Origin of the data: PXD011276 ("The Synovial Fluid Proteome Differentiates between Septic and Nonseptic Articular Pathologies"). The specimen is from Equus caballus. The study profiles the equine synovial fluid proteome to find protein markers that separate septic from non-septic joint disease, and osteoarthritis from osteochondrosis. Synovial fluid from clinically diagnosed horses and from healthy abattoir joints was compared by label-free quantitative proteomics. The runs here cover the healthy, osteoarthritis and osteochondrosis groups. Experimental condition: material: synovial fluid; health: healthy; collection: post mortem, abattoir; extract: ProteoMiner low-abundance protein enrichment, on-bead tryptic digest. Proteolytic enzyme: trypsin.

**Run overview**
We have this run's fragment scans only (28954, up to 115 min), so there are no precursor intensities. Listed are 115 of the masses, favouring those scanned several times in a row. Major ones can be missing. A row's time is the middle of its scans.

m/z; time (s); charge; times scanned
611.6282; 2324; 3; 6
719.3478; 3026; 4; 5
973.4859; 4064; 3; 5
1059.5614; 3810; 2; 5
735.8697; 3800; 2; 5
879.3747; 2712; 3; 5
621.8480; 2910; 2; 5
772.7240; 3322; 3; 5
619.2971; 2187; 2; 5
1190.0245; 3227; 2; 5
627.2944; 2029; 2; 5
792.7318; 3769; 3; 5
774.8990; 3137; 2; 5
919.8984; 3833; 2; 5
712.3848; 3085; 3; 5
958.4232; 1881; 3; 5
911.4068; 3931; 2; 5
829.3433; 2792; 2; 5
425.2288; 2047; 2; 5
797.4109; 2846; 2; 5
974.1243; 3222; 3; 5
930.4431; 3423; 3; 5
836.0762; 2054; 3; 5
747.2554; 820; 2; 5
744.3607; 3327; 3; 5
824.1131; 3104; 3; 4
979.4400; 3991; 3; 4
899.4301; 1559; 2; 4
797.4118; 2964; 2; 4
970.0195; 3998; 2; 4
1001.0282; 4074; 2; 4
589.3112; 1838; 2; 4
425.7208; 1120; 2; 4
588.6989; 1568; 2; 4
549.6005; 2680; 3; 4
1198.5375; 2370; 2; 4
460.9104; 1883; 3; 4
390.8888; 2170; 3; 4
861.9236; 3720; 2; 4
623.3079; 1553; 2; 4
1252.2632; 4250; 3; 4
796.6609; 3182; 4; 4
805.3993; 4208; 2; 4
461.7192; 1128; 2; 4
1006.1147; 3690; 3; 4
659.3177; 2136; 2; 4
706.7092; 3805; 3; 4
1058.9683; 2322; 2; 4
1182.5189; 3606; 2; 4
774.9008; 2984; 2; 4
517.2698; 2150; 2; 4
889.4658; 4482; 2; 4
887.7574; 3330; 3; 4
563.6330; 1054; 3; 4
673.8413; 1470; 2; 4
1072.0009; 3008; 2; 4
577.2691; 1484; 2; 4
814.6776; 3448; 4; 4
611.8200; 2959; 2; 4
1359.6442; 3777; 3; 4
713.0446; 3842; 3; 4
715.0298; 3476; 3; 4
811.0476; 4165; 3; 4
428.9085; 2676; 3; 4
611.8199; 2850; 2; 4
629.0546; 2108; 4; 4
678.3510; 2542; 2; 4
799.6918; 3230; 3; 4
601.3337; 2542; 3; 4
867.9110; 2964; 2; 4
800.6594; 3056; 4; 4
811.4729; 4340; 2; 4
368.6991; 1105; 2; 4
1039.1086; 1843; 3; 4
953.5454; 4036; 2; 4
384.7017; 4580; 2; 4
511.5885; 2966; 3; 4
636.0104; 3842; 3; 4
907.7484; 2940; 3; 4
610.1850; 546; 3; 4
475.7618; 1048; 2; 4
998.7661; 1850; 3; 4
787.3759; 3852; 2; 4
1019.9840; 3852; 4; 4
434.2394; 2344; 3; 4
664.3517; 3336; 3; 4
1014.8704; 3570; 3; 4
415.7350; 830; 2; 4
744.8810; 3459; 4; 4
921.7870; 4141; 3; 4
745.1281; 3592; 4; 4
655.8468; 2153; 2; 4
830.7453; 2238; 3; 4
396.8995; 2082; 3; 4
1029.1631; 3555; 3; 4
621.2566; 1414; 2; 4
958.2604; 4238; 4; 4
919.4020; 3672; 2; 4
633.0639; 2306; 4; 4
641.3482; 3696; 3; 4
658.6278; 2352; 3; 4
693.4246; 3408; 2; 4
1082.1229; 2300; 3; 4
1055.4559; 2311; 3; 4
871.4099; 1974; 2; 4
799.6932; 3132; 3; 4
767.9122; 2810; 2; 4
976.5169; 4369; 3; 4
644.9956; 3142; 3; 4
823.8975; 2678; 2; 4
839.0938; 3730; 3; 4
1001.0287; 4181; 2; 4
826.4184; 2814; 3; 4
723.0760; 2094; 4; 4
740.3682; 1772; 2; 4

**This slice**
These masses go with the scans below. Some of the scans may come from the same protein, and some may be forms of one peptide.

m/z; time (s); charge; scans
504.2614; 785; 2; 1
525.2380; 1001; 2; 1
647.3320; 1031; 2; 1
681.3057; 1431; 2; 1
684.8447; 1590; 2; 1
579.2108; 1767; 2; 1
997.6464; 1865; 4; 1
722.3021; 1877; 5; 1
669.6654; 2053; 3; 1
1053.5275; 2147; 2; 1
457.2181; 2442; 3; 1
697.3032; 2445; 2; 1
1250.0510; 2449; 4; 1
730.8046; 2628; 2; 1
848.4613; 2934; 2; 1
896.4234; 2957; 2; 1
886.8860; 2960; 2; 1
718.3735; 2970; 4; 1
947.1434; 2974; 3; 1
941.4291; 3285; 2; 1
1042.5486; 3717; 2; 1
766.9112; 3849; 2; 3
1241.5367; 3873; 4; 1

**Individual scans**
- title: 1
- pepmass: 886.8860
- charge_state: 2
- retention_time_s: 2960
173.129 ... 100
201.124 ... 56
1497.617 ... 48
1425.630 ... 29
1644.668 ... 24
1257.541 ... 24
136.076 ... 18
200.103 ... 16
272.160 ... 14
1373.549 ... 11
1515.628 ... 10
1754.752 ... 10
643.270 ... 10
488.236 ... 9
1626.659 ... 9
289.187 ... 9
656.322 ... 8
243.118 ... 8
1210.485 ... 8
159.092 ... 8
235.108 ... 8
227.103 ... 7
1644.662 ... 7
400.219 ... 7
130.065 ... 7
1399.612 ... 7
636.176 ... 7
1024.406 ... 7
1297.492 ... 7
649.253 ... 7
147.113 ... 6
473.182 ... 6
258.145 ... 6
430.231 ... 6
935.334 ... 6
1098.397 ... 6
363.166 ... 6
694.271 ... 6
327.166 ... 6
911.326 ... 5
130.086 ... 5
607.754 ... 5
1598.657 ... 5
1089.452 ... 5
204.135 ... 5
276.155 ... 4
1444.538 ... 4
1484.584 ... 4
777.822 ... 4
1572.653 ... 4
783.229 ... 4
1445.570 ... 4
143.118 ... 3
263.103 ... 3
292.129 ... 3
Proposed peptide: SIAQYWLGC[Carbamidomethyl]PAPDEK + a calcium ion in place of two protons (+37.947 Da) (site open)
Match probability: 90%
Annotated peaks: 130.086 = y(1)-NH3, 136.076 = Imm-Y, 147.113 = y(1), 159.092 = Imm-W, 173.129 = a(2), 200.103 = internal AQ, 201.124 = b(2), 258.145 = y(2)-H2O, 272.160 = b(3), 276.155 = y(2), 292.129 = internal QY, 363.166 = internal AQY, 400.219 = b(4), 694.271 = y(6), 777.822 = y(13)-H2O(2+), 911.326 = y(8), 1024.406 = y(9), 1210.485 = y(10), 1373.549 = y(11), 1484.584 = y(12)-NH3, 1497.617 = b(13), 1572.653 = y(13), 1598.657 = a(14), 1626.659 = b(14)

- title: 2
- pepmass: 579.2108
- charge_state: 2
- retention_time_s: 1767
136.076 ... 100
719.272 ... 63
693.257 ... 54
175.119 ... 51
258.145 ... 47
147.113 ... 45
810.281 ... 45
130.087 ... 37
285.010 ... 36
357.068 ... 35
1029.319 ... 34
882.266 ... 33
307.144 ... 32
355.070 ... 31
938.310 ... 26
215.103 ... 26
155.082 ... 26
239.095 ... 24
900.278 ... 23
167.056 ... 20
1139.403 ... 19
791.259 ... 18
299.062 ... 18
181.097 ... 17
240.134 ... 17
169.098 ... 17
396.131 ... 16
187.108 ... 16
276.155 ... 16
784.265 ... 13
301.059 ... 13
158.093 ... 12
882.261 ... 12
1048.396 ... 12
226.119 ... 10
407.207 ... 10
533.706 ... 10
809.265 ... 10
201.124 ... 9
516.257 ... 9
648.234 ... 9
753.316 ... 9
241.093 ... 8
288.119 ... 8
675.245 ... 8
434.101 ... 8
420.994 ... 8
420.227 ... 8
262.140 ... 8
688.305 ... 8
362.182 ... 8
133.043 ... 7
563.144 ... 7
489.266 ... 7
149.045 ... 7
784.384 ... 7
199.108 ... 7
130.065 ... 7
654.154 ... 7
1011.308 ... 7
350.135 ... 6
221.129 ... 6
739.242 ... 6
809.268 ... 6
Proposed peptide: none found

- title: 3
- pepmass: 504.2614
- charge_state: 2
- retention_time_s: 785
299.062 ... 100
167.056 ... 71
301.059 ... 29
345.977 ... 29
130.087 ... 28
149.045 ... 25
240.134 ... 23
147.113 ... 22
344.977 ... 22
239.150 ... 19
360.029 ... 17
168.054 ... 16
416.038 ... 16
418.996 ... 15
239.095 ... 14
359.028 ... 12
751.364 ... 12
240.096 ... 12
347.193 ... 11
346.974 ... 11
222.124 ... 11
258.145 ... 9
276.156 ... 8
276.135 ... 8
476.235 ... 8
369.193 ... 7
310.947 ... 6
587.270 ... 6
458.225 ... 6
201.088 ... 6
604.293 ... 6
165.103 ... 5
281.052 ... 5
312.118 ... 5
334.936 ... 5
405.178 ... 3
Proposed peptide: QKFQEAEK
Match probability: 99%
Annotated peaks: 130.087 = y(1)-NH3, 147.113 = y(1), 239.150 = b(2)-H2O, 240.134 = b(2)-NH3, 258.145 = y(2)-H2O, 276.156 = y(2), 347.193 = y(3), 405.178 = internal FQE, 458.225 = y(4)-H2O, 476.235 = y(4), 587.270 = y(5)-NH3, 604.293 = y(5), 751.364 = y(6)

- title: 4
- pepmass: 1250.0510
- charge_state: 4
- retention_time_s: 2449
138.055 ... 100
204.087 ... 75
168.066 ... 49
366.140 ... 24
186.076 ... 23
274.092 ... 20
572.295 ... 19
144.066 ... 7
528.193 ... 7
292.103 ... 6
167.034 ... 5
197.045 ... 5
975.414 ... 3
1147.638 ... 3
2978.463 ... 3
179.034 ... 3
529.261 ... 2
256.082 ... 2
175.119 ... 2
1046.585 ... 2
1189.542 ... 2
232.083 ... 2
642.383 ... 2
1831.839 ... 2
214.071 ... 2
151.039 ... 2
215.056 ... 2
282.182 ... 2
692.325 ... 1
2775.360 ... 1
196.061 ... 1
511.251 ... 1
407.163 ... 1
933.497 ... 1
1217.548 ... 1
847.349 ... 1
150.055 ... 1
Proposed peptide: LSVVKDQYITPENVTIQC[Carbamidomethyl]DPHYR carrying about 2222 Da of N-glycan of unsettled composition
Match probability: 90%
Annotated peaks: 138.055 = oxonium HexNAc fragment, 144.066 = oxonium HexNAc fragment, 168.066 = oxonium HexNAc-2H2O, 175.119 = y(1), 186.076 = oxonium HexNAc-H2O, 204.087 = oxonium HexNAc, 274.092 = oxonium NeuAc-H2O, 282.182 = b(3)-H2O, 292.103 = oxonium NeuAc, 366.140 = oxonium HexHexNAc, 528.193 = oxonium Hex2HexNAc, 572.295 = y(4), 642.383 = b(6), 847.349 = y(6), 933.497 = b(8), 975.414 = y(7), 1046.585 = b(9), 1147.638 = b(10), 1189.542 = y(9), 2775.360 = Y0, 2978.463 = Y1

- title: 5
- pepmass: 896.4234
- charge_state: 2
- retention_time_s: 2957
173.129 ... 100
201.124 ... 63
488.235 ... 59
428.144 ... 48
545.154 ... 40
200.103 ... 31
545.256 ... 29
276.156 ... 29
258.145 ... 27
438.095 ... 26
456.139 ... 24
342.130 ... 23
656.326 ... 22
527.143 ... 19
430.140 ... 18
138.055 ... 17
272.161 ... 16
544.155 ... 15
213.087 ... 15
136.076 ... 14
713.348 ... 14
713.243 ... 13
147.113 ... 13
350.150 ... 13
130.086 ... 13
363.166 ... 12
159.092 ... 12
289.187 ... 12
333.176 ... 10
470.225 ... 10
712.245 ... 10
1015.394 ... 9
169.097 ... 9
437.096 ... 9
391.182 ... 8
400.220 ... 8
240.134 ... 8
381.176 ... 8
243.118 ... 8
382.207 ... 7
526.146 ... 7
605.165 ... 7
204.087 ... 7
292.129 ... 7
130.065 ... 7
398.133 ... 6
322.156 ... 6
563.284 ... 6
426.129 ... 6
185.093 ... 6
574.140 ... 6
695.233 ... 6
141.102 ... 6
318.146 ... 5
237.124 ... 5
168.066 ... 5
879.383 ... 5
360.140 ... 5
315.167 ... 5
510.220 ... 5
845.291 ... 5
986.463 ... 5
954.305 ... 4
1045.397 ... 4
Proposed peptide: unidentified

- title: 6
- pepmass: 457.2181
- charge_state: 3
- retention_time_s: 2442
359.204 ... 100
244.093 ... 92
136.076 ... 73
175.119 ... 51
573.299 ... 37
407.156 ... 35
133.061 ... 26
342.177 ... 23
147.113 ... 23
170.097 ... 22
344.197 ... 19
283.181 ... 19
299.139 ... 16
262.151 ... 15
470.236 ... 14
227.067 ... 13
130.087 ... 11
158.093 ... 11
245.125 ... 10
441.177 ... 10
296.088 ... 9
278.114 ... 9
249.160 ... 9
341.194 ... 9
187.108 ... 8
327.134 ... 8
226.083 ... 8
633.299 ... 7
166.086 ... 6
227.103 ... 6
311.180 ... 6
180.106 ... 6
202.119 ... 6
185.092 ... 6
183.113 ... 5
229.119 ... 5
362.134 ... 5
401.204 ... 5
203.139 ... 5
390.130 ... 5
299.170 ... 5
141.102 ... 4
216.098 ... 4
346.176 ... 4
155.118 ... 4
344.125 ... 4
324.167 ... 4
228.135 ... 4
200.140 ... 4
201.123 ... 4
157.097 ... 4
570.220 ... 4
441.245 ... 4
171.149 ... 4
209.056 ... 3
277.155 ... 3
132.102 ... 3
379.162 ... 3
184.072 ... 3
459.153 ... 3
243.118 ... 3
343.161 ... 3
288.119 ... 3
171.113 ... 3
Proposed peptide: DQYYNIDVPSR
Match probability: 99%
Annotated peaks: 136.076 = Imm-Y, 157.097 = internal PS-CO, 158.093 = y(1)-NH3, 175.119 = y(1), 180.106 = y(3)(2+), 185.092 = internal PS, 200.140 = internal NI-CO, 201.123 = internal ID-CO, 216.098 = a(2), 226.083 = b(2)-H2O, 227.067 = b(2)-NH3, 228.135 = internal NI, 229.119 = internal ID, 244.093 = b(2), 245.125 = y(2)-NH3, 262.151 = y(2), 278.114 = internal YN, 299.139 = internal YY-CO, 327.134 = internal YY, 341.194 = y(3)-H2O, 342.177 = y(3)-NH3, 343.161 = internal NID, 359.204 = y(3), 379.162 = a(3), 390.130 = b(3)-NH3, 407.156 = b(3), 441.177 = internal YYN, 441.245 = y(4)-NH3, 570.220 = b(4), 573.299 = y(5)

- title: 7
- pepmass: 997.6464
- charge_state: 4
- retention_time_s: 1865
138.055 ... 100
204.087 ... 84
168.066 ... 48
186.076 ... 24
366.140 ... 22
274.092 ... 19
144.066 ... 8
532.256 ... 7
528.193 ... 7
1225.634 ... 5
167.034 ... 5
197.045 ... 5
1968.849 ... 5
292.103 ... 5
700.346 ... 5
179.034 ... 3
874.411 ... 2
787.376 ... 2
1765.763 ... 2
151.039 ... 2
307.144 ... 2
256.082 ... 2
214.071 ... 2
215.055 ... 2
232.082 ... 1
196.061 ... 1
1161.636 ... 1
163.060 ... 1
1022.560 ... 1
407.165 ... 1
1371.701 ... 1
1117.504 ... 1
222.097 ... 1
Proposed peptide: LSC[Carbamidomethyl]NSSGWSSPAPQC[Carbamidomethyl]K plus an N-glycan near 2222 Da; its composition is open
Match probability: 90%
Annotated peaks: 138.055 = oxonium HexNAc fragment, 144.066 = oxonium HexNAc fragment, 168.066 = oxonium HexNAc-2H2O, 186.076 = oxonium HexNAc-H2O, 204.087 = oxonium HexNAc, 274.092 = oxonium NeuAc-H2O, 292.103 = oxonium NeuAc, 307.144 = y(2), 366.140 = oxonium HexHexNAc, 528.193 = oxonium Hex2HexNAc, 532.256 = y(4), 700.346 = y(6), 787.376 = y(7), 874.411 = y(8), 1117.504 = y(10), 1765.763 = Y0, 1968.849 = Y1

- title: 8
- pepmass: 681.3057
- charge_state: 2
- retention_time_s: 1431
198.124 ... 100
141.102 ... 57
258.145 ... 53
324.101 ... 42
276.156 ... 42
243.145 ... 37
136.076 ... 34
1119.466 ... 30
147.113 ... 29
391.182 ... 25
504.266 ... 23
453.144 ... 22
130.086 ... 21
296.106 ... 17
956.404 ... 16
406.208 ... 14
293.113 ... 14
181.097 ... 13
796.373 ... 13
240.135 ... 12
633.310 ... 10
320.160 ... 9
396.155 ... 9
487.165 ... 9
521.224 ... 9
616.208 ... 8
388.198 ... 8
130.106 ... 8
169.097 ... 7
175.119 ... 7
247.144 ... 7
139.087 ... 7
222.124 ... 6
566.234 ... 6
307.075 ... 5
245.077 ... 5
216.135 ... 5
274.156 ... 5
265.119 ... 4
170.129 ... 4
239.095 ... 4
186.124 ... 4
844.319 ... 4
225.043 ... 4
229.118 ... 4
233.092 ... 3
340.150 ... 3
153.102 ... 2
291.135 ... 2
Proposed peptide: [Carbamidomethyl]-GKYC[Carbamidomethyl]YELDEK
Match probability: 70%
Annotated peaks: 130.086 = y(1)-NH3, 136.076 = Imm-Y, 147.113 = y(1), 229.118 = internal LD, 243.145 = b(2), 245.077 = internal DE, 258.145 = y(2)-H2O, 265.119 = internal YE-CO, 276.156 = y(2), 293.113 = internal YE, 296.106 = internal YC[Carbamidomethyl]-CO, 324.101 = internal YC[Carbamidomethyl], 388.198 = b(3)-H2O, 391.182 = y(3), 406.208 = b(3), 453.144 = internal C[Carbamidomethyl]YE, 487.165 = internal YC[Carbamidomethyl]Y, 504.266 = y(4), 521.224 = internal YELD, 566.234 = b(4), 616.208 = internal YC[Carbamidomethyl]YE, 633.310 = y(5), 796.373 = y(6), 956.404 = y(7), 1119.466 = y(8)

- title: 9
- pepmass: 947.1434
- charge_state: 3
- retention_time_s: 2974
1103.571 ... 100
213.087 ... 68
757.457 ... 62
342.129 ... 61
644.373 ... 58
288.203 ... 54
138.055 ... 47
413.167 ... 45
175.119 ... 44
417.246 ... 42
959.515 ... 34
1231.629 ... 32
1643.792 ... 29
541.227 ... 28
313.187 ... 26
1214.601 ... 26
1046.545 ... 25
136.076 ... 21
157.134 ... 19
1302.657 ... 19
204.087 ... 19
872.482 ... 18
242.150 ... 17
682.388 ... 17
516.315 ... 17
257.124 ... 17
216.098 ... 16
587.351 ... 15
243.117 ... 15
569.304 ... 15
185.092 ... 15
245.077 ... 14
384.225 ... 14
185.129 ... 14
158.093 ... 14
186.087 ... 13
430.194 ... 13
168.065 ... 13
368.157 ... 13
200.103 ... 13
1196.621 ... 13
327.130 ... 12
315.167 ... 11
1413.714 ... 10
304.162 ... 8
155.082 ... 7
Proposed peptide: ALQAGQLESQVAPDEAQGSSDLGAVELR
Match probability: 99%
Annotated peaks: 157.134 = a(2), 158.093 = y(1)-NH3, 175.119 = y(1), 185.092 = internal PD-CO, 185.129 = b(2), 186.087 = internal GQ, 200.103 = internal QA, 213.087 = internal PD, 216.098 = internal SQ, 242.150 = internal LQ, 245.077 = internal DE, 257.124 = internal QAG, 288.203 = y(2), 313.187 = b(3), 315.167 = internal SQV, 342.129 = internal PDE, 384.225 = b(4), 413.167 = internal APDE, 417.246 = y(3), 516.315 = y(4), 541.227 = internal PDEAQ, 569.304 = b(6), 587.351 = y(5), 644.373 = y(6), 682.388 = b(7), 757.457 = y(7), 872.482 = y(8), 959.515 = y(9), 1046.545 = y(10), 1103.571 = y(11), 1196.621 = b(12), 1214.601 = y(12)-NH3, 1231.629 = y(12), 1302.657 = y(13), 1643.792 = y(16)

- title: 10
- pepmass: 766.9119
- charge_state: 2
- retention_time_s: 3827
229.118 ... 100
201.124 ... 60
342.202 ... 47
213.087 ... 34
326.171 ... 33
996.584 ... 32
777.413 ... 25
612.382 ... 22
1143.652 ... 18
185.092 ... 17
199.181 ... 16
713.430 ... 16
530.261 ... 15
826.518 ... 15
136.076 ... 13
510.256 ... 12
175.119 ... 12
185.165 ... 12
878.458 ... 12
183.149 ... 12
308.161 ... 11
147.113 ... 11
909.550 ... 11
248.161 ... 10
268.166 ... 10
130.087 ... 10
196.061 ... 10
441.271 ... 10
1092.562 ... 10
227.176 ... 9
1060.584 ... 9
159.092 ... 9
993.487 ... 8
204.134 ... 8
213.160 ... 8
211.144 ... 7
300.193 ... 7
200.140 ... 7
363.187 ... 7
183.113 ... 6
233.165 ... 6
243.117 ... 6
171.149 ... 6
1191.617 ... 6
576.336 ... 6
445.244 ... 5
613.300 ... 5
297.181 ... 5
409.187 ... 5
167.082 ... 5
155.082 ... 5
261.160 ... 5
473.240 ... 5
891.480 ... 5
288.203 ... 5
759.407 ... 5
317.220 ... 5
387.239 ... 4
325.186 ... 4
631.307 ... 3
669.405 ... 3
Proposed peptide: DLLVVDTPGLFDTK
Match probability: 99%
Annotated peaks: 130.087 = y(1)-NH3, 147.113 = y(1), 155.082 = internal PG, 185.165 = internal LV-CO, 199.181 = internal LL-CO, 201.124 = a(2), 213.160 = internal LV, 227.176 = internal LL, 229.118 = b(2), 233.165 = internal LF-CO, 248.161 = y(2), 261.160 = internal LF, 268.166 = internal PGL, 342.202 = b(3), 363.187 = y(3), 441.271 = b(4), 510.256 = y(4), 530.261 = internal PGLFD, 631.307 = internal PGLFDT, 759.407 = y(7)-H2O, 777.413 = y(7), 878.458 = y(8), 993.487 = y(9), 1092.562 = y(10), 1191.617 = y(11)

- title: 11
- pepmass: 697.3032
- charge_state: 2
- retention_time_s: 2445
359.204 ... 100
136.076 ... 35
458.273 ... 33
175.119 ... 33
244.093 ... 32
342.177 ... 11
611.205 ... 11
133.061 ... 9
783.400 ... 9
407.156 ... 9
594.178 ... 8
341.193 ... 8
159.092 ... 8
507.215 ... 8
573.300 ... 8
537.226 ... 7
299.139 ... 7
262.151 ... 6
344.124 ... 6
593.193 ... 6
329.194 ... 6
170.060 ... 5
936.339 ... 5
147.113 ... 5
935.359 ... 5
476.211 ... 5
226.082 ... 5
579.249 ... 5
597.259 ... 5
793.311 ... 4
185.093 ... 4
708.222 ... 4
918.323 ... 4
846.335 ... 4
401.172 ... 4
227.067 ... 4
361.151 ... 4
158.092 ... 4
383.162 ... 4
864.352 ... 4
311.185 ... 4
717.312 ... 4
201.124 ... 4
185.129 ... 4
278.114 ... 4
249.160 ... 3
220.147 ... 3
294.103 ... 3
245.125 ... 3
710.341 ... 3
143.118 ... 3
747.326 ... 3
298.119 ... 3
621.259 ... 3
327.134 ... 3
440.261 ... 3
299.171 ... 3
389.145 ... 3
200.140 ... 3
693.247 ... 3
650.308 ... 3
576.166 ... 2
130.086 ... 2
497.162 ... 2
Relative to scan 6, this peptide measures about 23.96 Da heavier. The peaks in common include that scan's b(2), b(3), y(1), y(2) and y(3). Moved by the same mass: scan 6's y(5) to 597.259.
Proposed peptide: DQYYNIDVPSR plus an aluminium ion in place of three protons (+23.958 Da), site not determined
Match probability: 90%
Annotated peaks: 136.076 = Imm-Y, 158.092 = y(1)-NH3, 175.119 = y(1), 185.093 = internal PS, 226.082 = b(2)-H2O, 227.067 = b(2)-NH3, 244.093 = b(2), 245.125 = y(2)-NH3, 262.151 = y(2), 278.114 = internal YN, 299.139 = internal YY-CO, 327.134 = internal YY, 341.193 = y(3)-H2O, 342.177 = y(3)-NH3, 359.204 = y(3), 389.145 = b(3)-H2O, 407.156 = b(3), 440.261 = y(4)-H2O, 458.273 = y(4), 579.249 = y(5)-H2O, 597.259 = y(5), 710.341 = y(6), 918.323 = b(7)-H2O, 936.339 = b(7)

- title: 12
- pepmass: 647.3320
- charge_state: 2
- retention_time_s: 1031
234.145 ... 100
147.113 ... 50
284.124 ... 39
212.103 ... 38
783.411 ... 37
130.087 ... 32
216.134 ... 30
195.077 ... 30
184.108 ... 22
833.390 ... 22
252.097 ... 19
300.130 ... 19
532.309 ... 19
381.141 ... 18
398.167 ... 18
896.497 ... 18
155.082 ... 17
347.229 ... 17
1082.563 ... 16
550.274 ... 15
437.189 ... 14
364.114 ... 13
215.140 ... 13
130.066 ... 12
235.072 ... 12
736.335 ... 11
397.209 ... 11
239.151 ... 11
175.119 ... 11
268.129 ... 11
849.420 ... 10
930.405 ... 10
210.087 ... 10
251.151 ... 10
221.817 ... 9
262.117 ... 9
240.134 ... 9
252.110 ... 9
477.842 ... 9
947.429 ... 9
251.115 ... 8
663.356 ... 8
Proposed peptide: NPGELHNGQISK
Match probability: 99%
Annotated peaks: 130.087 = y(1)-NH3, 147.113 = y(1), 155.082 = internal PG, 184.108 = a(2), 195.077 = b(2)-NH3, 212.103 = b(2), 216.134 = y(2)-H2O, 234.145 = y(2), 251.115 = b(3)-H2O, 251.151 = internal LH, 252.097 = b(3)-NH3, 252.110 = internal HN, 284.124 = internal PGE, 300.130 = internal NGQ, 347.229 = y(3), 381.141 = b(4)-NH3, 397.209 = internal PGEL, 398.167 = b(4), 437.189 = internal HNGQ, 532.309 = y(5), 783.411 = y(7), 896.497 = y(8), 930.405 = b(9)-NH3, 947.429 = b(9), 1082.563 = y(10)

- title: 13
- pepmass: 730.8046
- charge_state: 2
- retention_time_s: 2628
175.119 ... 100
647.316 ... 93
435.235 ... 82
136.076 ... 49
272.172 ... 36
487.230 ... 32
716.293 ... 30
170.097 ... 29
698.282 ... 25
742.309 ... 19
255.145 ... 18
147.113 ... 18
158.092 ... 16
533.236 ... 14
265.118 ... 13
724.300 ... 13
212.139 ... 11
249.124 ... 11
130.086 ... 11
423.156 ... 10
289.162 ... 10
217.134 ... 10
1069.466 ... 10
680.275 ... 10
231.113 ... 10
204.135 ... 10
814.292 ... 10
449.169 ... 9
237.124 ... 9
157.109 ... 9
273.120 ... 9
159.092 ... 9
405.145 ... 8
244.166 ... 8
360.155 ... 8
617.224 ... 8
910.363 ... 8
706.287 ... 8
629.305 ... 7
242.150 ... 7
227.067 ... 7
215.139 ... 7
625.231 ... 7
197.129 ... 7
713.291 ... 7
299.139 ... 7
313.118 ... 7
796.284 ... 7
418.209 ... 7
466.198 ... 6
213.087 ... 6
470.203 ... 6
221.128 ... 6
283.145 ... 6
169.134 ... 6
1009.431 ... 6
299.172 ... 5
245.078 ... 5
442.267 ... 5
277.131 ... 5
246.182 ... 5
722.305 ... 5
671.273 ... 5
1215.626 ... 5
Proposed peptide: FEDGVLDPDYPR + a calcium ion in place of two protons (+37.947 Da) (site open)
Match probability: 90%
Annotated peaks: 136.076 = Imm-Y, 157.109 = y(1)-H2O, 158.092 = y(1)-NH3, 175.119 = y(1), 213.087 = internal PD, 227.067 = internal ED-H2O, 245.078 = internal ED, 249.124 = a(2), 255.145 = y(2)-NH3, 272.172 = y(2), 418.209 = y(3)-NH3, 423.156 = internal GVLD[Cation:Ca], 435.235 = y(3), 449.169 = b(4), 533.236 = y(4)-NH3, 629.305 = y(5)-H2O, 647.316 = y(5), 796.284 = b(7)-H2O, 814.292 = b(7), 1069.466 = y(9)

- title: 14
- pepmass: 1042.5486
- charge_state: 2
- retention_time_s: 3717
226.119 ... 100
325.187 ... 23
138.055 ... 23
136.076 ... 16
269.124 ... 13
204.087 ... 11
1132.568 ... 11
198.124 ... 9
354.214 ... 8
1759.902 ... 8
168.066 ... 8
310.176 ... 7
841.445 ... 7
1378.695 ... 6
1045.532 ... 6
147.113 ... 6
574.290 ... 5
Proposed peptide: PQVPNGIFVSGFGPLYTYK
Match probability: 99%
Annotated peaks: 136.076 = Imm-Y, 147.113 = y(1), 198.124 = a(2), 226.119 = b(2), 269.124 = internal PNG, 310.176 = y(2), 325.187 = b(3), 574.290 = y(4), 841.445 = y(7), 1045.532 = y(9), 1132.568 = y(10), 1378.695 = y(12), 1759.902 = y(16)

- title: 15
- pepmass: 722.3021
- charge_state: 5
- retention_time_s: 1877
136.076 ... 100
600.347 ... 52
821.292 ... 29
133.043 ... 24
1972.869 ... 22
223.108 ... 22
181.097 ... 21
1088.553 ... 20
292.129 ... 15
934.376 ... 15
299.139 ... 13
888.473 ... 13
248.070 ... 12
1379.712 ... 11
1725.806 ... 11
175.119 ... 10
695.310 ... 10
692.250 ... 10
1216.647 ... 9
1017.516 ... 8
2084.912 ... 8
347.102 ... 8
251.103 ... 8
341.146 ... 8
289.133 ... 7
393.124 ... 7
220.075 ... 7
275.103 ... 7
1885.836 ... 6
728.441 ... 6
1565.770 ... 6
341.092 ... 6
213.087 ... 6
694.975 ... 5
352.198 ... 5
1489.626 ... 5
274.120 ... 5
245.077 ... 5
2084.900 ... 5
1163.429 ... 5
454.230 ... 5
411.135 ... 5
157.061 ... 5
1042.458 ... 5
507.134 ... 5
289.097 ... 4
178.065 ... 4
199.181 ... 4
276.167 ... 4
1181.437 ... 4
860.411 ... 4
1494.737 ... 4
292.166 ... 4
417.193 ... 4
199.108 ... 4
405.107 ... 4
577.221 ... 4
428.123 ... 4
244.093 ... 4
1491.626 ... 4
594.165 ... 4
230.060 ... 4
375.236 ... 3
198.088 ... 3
Proposed peptide: KC[Carbamidomethyl]QC[Carbamidomethyl]DELC[Carbamidomethyl]SYYQSC[Carbamidomethyl]C[Carbamidomethyl]ADYQAEC[Carbamidomethyl]KPQVTR
Match probability: 90%
Annotated peaks: 133.043 = Imm-C(cam), 136.076 = Imm-Y, 175.119 = y(1), 220.075 = internal C[Carbamidomethyl]S-CO, 223.108 = internal SY-CO, 230.060 = internal C[Carbamidomethyl]S-H2O, 245.077 = internal DE, 248.070 = internal C[Carbamidomethyl]S, 251.103 = internal SY, 274.120 = internal LC[Carbamidomethyl], 276.167 = y(2), 289.097 = internal C[Carbamidomethyl]Q, 289.133 = b(2), 292.129 = internal YQ, 292.166 = y(5)-NH3(2+), 347.102 = internal C[Carbamidomethyl]AD, 375.236 = y(3), 393.124 = internal C[Carbamidomethyl]SY-H2O, 405.107 = internal C[Carbamidomethyl]DE, 411.135 = internal C[Carbamidomethyl]SY, 417.193 = b(3), 507.134 = internal C[Carbamidomethyl]C[Carbamidomethyl]AD, 577.221 = b(4), 600.347 = y(5), 692.250 = b(5), 728.441 = y(6), 821.292 = b(6), 888.473 = y(7), 934.376 = b(7), 1017.516 = y(8), 1088.553 = y(9), 1163.429 = b(9)-H2O, 1181.437 = b(9)

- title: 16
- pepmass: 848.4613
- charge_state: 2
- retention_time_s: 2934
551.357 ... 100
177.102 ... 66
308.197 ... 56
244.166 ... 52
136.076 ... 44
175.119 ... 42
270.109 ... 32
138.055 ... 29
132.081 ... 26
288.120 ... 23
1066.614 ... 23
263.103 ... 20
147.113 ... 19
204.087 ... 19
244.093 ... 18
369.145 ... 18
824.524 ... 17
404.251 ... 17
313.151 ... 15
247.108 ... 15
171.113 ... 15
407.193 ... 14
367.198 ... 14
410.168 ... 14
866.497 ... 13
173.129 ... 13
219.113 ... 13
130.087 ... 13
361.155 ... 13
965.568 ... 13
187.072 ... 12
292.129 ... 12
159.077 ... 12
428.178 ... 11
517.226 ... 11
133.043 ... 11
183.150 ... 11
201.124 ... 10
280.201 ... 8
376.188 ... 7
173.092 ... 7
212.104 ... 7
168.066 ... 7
Proposed peptide: ADTASALTVDVTPPIPK
Match probability: 99%
Annotated peaks: 130.087 = y(1)-NH3, 147.113 = y(1), 159.077 = a(2), 187.072 = b(2), 244.166 = y(2), 270.109 = b(3)-H2O, 288.120 = b(3), 308.197 = internal PPI, 428.178 = b(5)-H2O, 517.226 = b(6), 551.357 = y(5), 866.497 = y(8), 965.568 = y(9), 1066.614 = y(10)

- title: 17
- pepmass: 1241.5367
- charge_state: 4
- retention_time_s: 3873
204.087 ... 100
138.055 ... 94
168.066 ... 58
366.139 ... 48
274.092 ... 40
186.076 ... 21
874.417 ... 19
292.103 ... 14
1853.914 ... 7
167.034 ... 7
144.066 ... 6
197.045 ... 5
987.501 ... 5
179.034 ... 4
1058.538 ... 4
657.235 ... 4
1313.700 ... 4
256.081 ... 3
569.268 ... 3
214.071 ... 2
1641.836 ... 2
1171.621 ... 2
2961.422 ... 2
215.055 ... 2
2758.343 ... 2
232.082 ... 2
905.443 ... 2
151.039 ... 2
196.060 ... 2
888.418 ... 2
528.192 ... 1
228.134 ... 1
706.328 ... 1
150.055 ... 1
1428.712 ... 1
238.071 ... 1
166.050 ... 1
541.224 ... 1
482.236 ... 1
Proposed peptide: N[Glycan:HexNAc4Hex5NeuAc2]ISEGFSGIPDNVDAALALPAHSYSGR
Match probability: 90%
Annotated peaks: 138.055 = oxonium HexNAc fragment, 144.066 = oxonium HexNAc fragment, 168.066 = oxonium HexNAc-2H2O, 186.076 = oxonium HexNAc-H2O, 204.087 = oxonium HexNAc, 228.134 = b(2), 274.092 = oxonium NeuAc-H2O, 292.103 = oxonium NeuAc, 366.139 = oxonium HexHexNAc, 482.236 = y(4), 528.192 = oxonium Hex2HexNAc, 541.224 = internal PDNVD, 569.268 = y(5), 657.235 = oxonium HexHexNAcNeuAc, 706.328 = y(6), 874.417 = y(8), 888.418 = b(9)-NH3, 905.443 = b(9), 987.501 = y(9), 1058.538 = y(10), 1171.621 = y(11), 1313.700 = y(13), 1428.712 = y(14), 1641.836 = y(16), 1853.914 = y(18), 2758.343 = Y0, 2961.422 = Y1

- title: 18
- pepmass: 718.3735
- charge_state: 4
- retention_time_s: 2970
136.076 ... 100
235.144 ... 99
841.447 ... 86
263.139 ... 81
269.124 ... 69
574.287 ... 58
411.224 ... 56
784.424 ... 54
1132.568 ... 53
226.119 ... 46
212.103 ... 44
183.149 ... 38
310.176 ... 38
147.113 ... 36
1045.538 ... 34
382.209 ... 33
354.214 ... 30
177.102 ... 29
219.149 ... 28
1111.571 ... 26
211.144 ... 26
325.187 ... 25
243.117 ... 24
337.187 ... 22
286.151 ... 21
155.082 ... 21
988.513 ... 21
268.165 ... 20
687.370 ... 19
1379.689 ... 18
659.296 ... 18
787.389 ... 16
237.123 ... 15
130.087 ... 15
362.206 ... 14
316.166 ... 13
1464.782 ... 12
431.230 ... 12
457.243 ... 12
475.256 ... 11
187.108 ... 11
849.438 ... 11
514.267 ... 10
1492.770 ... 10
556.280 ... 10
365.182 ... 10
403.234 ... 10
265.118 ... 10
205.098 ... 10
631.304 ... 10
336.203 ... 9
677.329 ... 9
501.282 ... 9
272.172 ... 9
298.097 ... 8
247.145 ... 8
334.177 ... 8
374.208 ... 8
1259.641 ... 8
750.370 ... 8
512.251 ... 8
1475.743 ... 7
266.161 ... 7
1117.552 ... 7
Compared with scan 14, this peptide measures about 786.38 Da heavier. The peaks in common include that scan's y(1), y(2), y(4), y(7), y(9) and y(10).
Proposed peptide: [Delta:H(2)C(2)]-HVVC[Carbamidomethyl]HKPQVPNGIFVSGFGPLYTYK
Match probability: 85%
Annotated peaks: 130.087 = y(1)-NH3, 136.076 = Imm-Y, 147.113 = y(1), 155.082 = internal GP, 177.102 = internal GF-CO, 183.149 = internal PL-CO, 187.108 = internal VS, 205.098 = internal GF, 211.144 = internal PL, 212.103 = internal PN, 219.149 = internal FV-CO, 226.119 = internal PQ, 237.123 = internal YT-CO, 247.145 = internal FV, 263.139 = b(6)(3+), 265.118 = internal YT, 266.161 = internal HK, 268.165 = internal GPL, 269.124 = internal PNG, 298.097 = internal C[Carbamidomethyl]H, 310.176 = y(2), 316.166 = internal FVS-H2O, 325.187 = internal PQV, 334.177 = internal FVS, 354.214 = internal KPQ, 374.208 = internal PLY, 382.209 = internal PNGI, 411.224 = y(3), 431.230 = internal GPLY, 475.256 = internal PLYT, 514.267 = y(9)-H2O(2+), 556.280 = y(4)-H2O, 574.287 = y(4), 687.370 = y(5), 784.424 = y(6), 841.447 = y(7), 988.513 = y(8), 1045.538 = y(9), 1132.568 = y(10), 1379.689 = b(12)

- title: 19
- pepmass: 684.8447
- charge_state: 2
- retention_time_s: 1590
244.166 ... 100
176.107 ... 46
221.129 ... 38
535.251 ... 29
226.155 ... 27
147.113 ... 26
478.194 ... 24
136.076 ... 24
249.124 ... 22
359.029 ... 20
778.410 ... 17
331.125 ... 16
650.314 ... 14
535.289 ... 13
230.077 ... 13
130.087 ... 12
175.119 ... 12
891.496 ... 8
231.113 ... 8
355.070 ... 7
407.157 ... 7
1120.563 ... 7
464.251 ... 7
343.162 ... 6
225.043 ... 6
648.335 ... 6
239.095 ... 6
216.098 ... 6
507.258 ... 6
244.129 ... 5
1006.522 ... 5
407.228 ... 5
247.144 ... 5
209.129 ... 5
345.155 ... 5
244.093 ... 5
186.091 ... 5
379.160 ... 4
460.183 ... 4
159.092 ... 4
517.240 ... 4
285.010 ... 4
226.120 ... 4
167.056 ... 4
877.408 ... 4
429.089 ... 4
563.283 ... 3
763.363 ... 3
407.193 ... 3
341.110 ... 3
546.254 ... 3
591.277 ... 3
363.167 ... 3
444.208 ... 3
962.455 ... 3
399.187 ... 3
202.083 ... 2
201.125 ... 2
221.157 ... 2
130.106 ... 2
Proposed peptide: FTNDIKDAGYPK
Match probability: 99%
Annotated peaks: 130.087 = y(1)-NH3, 136.076 = Imm-Y, 147.113 = y(1), 202.083 = internal ND-CO, 216.098 = internal TN, 221.129 = a(2), 226.155 = y(2)-H2O, 230.077 = internal ND, 231.113 = b(2)-H2O, 244.093 = internal DAG, 244.129 = internal KD, 244.166 = y(2), 249.124 = b(2), 331.125 = internal TND, 343.162 = internal NDI, 345.155 = b(3)-H2O, 363.167 = b(3), 407.157 = internal DAGY, 407.228 = y(3), 444.208 = internal TNDI, 460.183 = b(4)-H2O, 464.251 = y(4), 478.194 = b(4), 535.289 = y(5), 563.283 = a(5), 591.277 = b(5), 650.314 = y(6), 778.410 = y(7), 891.496 = y(8), 962.455 = b(9), 1006.522 = y(9), 1120.563 = y(10)

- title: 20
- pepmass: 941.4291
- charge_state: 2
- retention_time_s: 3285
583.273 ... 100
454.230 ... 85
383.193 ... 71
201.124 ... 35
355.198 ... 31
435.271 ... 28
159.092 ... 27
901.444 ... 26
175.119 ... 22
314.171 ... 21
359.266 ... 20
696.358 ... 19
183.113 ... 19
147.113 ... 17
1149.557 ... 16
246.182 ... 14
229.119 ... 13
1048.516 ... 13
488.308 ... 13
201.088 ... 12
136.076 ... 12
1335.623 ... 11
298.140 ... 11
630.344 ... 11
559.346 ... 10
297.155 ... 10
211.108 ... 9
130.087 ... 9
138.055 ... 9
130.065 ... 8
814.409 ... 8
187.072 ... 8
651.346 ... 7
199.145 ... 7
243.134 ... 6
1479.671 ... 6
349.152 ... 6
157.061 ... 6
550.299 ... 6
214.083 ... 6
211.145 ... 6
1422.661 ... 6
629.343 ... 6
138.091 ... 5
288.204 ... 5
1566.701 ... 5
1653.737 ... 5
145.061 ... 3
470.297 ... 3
Proposed peptide: EVSSGSGETFSYTDFLR
Match probability: 99%
Annotated peaks: 136.076 = Imm-Y, 175.119 = y(1), 201.124 = a(2), 211.108 = b(2)-H2O, 229.119 = b(2), 288.204 = y(2), 298.140 = b(3)-H2O, 435.271 = y(3), 550.299 = y(4), 651.346 = y(5), 814.409 = y(6), 901.444 = y(7), 1048.516 = y(8), 1149.557 = y(9), 1335.623 = y(11), 1422.661 = y(12), 1479.671 = y(13), 1566.701 = y(14), 1653.737 = y(15)

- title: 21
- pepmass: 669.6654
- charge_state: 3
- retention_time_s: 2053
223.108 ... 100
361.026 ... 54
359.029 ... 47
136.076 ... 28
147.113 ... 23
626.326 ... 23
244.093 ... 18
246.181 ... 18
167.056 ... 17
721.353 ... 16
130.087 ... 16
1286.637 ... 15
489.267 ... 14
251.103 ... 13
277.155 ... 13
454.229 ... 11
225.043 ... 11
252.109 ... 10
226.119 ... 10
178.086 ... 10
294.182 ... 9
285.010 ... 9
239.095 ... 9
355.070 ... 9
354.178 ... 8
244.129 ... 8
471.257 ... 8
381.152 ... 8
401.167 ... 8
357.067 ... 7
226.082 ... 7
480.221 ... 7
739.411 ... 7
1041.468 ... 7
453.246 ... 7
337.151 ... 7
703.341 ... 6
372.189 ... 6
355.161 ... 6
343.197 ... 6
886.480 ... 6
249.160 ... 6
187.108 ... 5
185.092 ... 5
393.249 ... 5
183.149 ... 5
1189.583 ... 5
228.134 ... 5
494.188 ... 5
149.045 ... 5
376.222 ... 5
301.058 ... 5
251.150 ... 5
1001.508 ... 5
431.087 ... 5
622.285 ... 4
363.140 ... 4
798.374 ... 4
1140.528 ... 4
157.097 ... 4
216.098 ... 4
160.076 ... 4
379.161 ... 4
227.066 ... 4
Proposed peptide: SYQDKVPSTDFLHNEVK
Match probability: 99%
Annotated peaks: 130.087 = y(1)-NH3, 136.076 = Imm-Y, 147.113 = y(1), 157.097 = internal PS-CO, 185.092 = internal PS, 216.098 = internal QD-CO, 223.108 = a(2), 244.093 = internal QD, 244.129 = internal DK, 246.181 = y(2), 251.103 = b(2), 251.150 = internal LH, 252.109 = internal HN, 343.197 = internal DKV, 363.140 = internal HNE-H2O, 372.189 = internal QDK, 379.161 = b(3), 381.152 = internal HNE, 401.167 = internal PSTD, 471.257 = y(4)-H2O, 480.221 = internal HNEV, 489.267 = y(4), 494.188 = b(4), 622.285 = b(5), 626.326 = y(5), 703.341 = b(6)-H2O, 721.353 = b(6), 739.411 = y(6), 886.480 = y(7), 1001.508 = y(8), 1189.583 = y(10), 1286.637 = y(11)

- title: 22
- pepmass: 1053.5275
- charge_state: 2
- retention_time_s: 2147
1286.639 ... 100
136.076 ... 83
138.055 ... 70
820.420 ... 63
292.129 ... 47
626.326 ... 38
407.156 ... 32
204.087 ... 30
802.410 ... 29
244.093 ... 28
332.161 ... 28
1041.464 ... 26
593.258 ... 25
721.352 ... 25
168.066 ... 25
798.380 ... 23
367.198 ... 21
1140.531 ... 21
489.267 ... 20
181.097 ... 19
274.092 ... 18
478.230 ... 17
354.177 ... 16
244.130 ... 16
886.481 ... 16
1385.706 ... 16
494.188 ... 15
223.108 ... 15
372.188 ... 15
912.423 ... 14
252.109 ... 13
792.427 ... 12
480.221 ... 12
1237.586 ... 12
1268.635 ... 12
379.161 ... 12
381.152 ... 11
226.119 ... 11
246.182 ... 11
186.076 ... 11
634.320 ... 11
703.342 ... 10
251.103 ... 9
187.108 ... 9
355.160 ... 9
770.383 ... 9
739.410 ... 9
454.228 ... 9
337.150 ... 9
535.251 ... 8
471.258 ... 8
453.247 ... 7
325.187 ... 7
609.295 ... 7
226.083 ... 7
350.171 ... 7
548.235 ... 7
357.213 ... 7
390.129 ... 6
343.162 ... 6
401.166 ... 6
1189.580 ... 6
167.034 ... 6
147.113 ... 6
Relative to scan 21, the neutral mass is about 99.07 Da heavier. Recurring here: scan 21's y(1), y(2), y(4), y(5), y(6), y(7), y(10) and y(11). Shifted by that mass: scan 21's b(2) to 350.171 (b(3) here), b(3) to 478.230 (b(4) here), b(4) to 593.258 (b(5) here), b(5) to 721.352 (b(6) here), b(6) to 820.420 (b(7) here).
Proposed peptide: VSYQDKVPSTDFLHNEVK
Match probability: 99%
Annotated peaks: 136.076 = Imm-Y, 147.113 = y(1), 187.108 = b(2), 223.108 = internal SY-CO, 244.093 = internal QD, 244.130 = internal DK, 246.182 = y(2), 251.103 = internal SY, 252.109 = internal HN, 292.129 = internal YQ, 332.161 = b(3)-H2O, 343.162 = internal NEV, 350.171 = b(3), 357.213 = y(3)-H2O, 372.188 = internal QDK, 379.161 = internal SYQ, 381.152 = internal HNE, 401.166 = internal PSTD, 407.156 = internal YQD, 471.258 = y(4)-H2O, 478.230 = b(4), 480.221 = internal HNEV, 489.267 = y(4), 494.188 = internal SYQD, 535.251 = internal YQDK, 548.235 = internal PSTDF, 593.258 = b(5), 609.295 = y(5)-NH3, 626.326 = y(5), 703.342 = b(6)-H2O, 721.352 = b(6), 739.410 = y(6), 792.427 = a(7), 802.410 = b(7)-H2O, 820.420 = b(7), 886.481 = y(7), 1189.580 = y(10), 1268.635 = y(11)-H2O, 1286.639 = y(11), 1385.706 = y(12)

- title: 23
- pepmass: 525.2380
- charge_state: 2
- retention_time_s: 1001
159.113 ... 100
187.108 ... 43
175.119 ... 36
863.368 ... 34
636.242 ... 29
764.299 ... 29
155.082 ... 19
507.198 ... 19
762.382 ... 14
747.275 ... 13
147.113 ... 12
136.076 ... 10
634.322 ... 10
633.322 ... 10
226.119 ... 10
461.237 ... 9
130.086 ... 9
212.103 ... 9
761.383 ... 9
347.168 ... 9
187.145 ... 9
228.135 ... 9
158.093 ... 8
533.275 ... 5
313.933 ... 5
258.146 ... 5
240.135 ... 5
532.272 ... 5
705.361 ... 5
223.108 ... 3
Proposed peptide: SVVQEC[Carbamidomethyl]GDR
Match probability: 99%
Annotated peaks: 158.093 = y(1)-NH3, 159.113 = a(2), 175.119 = y(1), 187.108 = b(2), 228.135 = internal VQ, 347.168 = y(3), 507.198 = y(4), 636.242 = y(5), 747.275 = y(6)-NH3, 764.299 = y(6), 863.368 = y(7)

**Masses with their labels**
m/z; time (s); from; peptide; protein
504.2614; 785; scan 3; QKFQEAEK; BPIFA2
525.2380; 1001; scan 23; SVVQEC[Carbamidomethyl]GDR; AIG1-type G domain-containing protein (A0A3Q2GW83)
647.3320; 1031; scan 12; NPGELHNGQISK; C4BPA
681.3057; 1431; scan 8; [Carbamidomethyl]-GKYC[Carbamidomethyl]YELDEK (uncertain); VTN, if the peptide is right
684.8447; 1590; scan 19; FTNDIKDAGYPK; SMB domain-containing protein (F6VTD3)
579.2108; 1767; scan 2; unknown; -
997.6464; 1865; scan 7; LSC[Carbamidomethyl]NSSGWSSPAPQC[Carbamidomethyl]K with an N-glycan of about 2222 Da, composition not settled; C4BPA
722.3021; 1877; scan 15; KC[Carbamidomethyl]QC[Carbamidomethyl]DELC[Carbamidomethyl]SYYQSC[Carbamidomethyl]C[Carbamidomethyl]ADYQAEC[Carbamidomethyl]KPQVTR; VTN
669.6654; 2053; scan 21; SYQDKVPSTDFLHNEVK; SMB domain-containing protein (F6VTD3)
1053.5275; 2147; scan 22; VSYQDKVPSTDFLHNEVK; SMB domain-containing protein (F6VTD3)
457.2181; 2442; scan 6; DQYYNIDVPSR; SMB domain-containing protein (F6VTD3)
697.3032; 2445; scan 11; DQYYNIDVPSR, carrying an aluminium ion in place of three protons (+23.958 Da) at an undetermined site; SMB domain-containing protein (F6VTD3)
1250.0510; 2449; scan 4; LSVVKDQYITPENVTIQC[Carbamidomethyl]DPHYR, glycosylated (about 2222 Da of glycan, composition uncertain); C4BPA
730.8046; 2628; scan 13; FEDGVLDPDYPR plus a calcium ion in place of two protons (+37.947 Da), site not determined; VTN
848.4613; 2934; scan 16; ADTASALTVDVTPPIPK; GORASP2
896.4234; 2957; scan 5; unknown; -
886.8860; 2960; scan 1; SIAQYWLGC[Carbamidomethyl]PAPDEK and a calcium ion in place of two protons (+37.947 Da), position not fixed by the fragments; VTN
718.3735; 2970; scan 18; [Delta:H(2)C(2)]-HVVC[Carbamidomethyl]HKPQVPNGIFVSGFGPLYTYK; C4BPA
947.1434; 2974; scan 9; ALQAGQLESQVAPDEAQGSSDLGAVELR; PKN1
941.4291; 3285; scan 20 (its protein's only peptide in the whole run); EVSSGSGETFSYTDFLR; AIF1 (rests on one peptide)
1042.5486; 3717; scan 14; PQVPNGIFVSGFGPLYTYK; C4BPA
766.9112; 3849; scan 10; DLLVVDTPGLFDTK; AIG1-type G domain-containing protein (A0A3Q2GW83)
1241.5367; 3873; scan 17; N[Glycan:HexNAc4Hex5NeuAc2]ISEGFSGIPDNVDAALALPAHSYSGR; VTN

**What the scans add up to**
- Scans 1, 13, 15 and 17: 4 peptides of Vitronectin (VTN, F6V881). These scans cover residues 37-64, 234-272 and 471-485 of its 485 residues. Scan 8 may belong here too.
- Scans 4, 7, 12, 14 and 18: 5 peptides of Complement component 4 binding protein alpha (C4BPA, A0A3Q2HVB6). These scans cover residues 233-244, 354-378, 583-598 and 611-633 of its 714 residues.
- Scans 6, 11, 19, 21 and 22: 4 peptides of SMB domain-containing protein (F6VTD3). These scans cover residues 185-196, 291-308 and 343-353 of its 374 residues.
- Scans 10 and 23: 2 peptides of AIG1-type G domain-containing protein (LOC100147160, A0A3Q2GW83). These scans cover residues 58-71 and 155-163 of its 291 residues.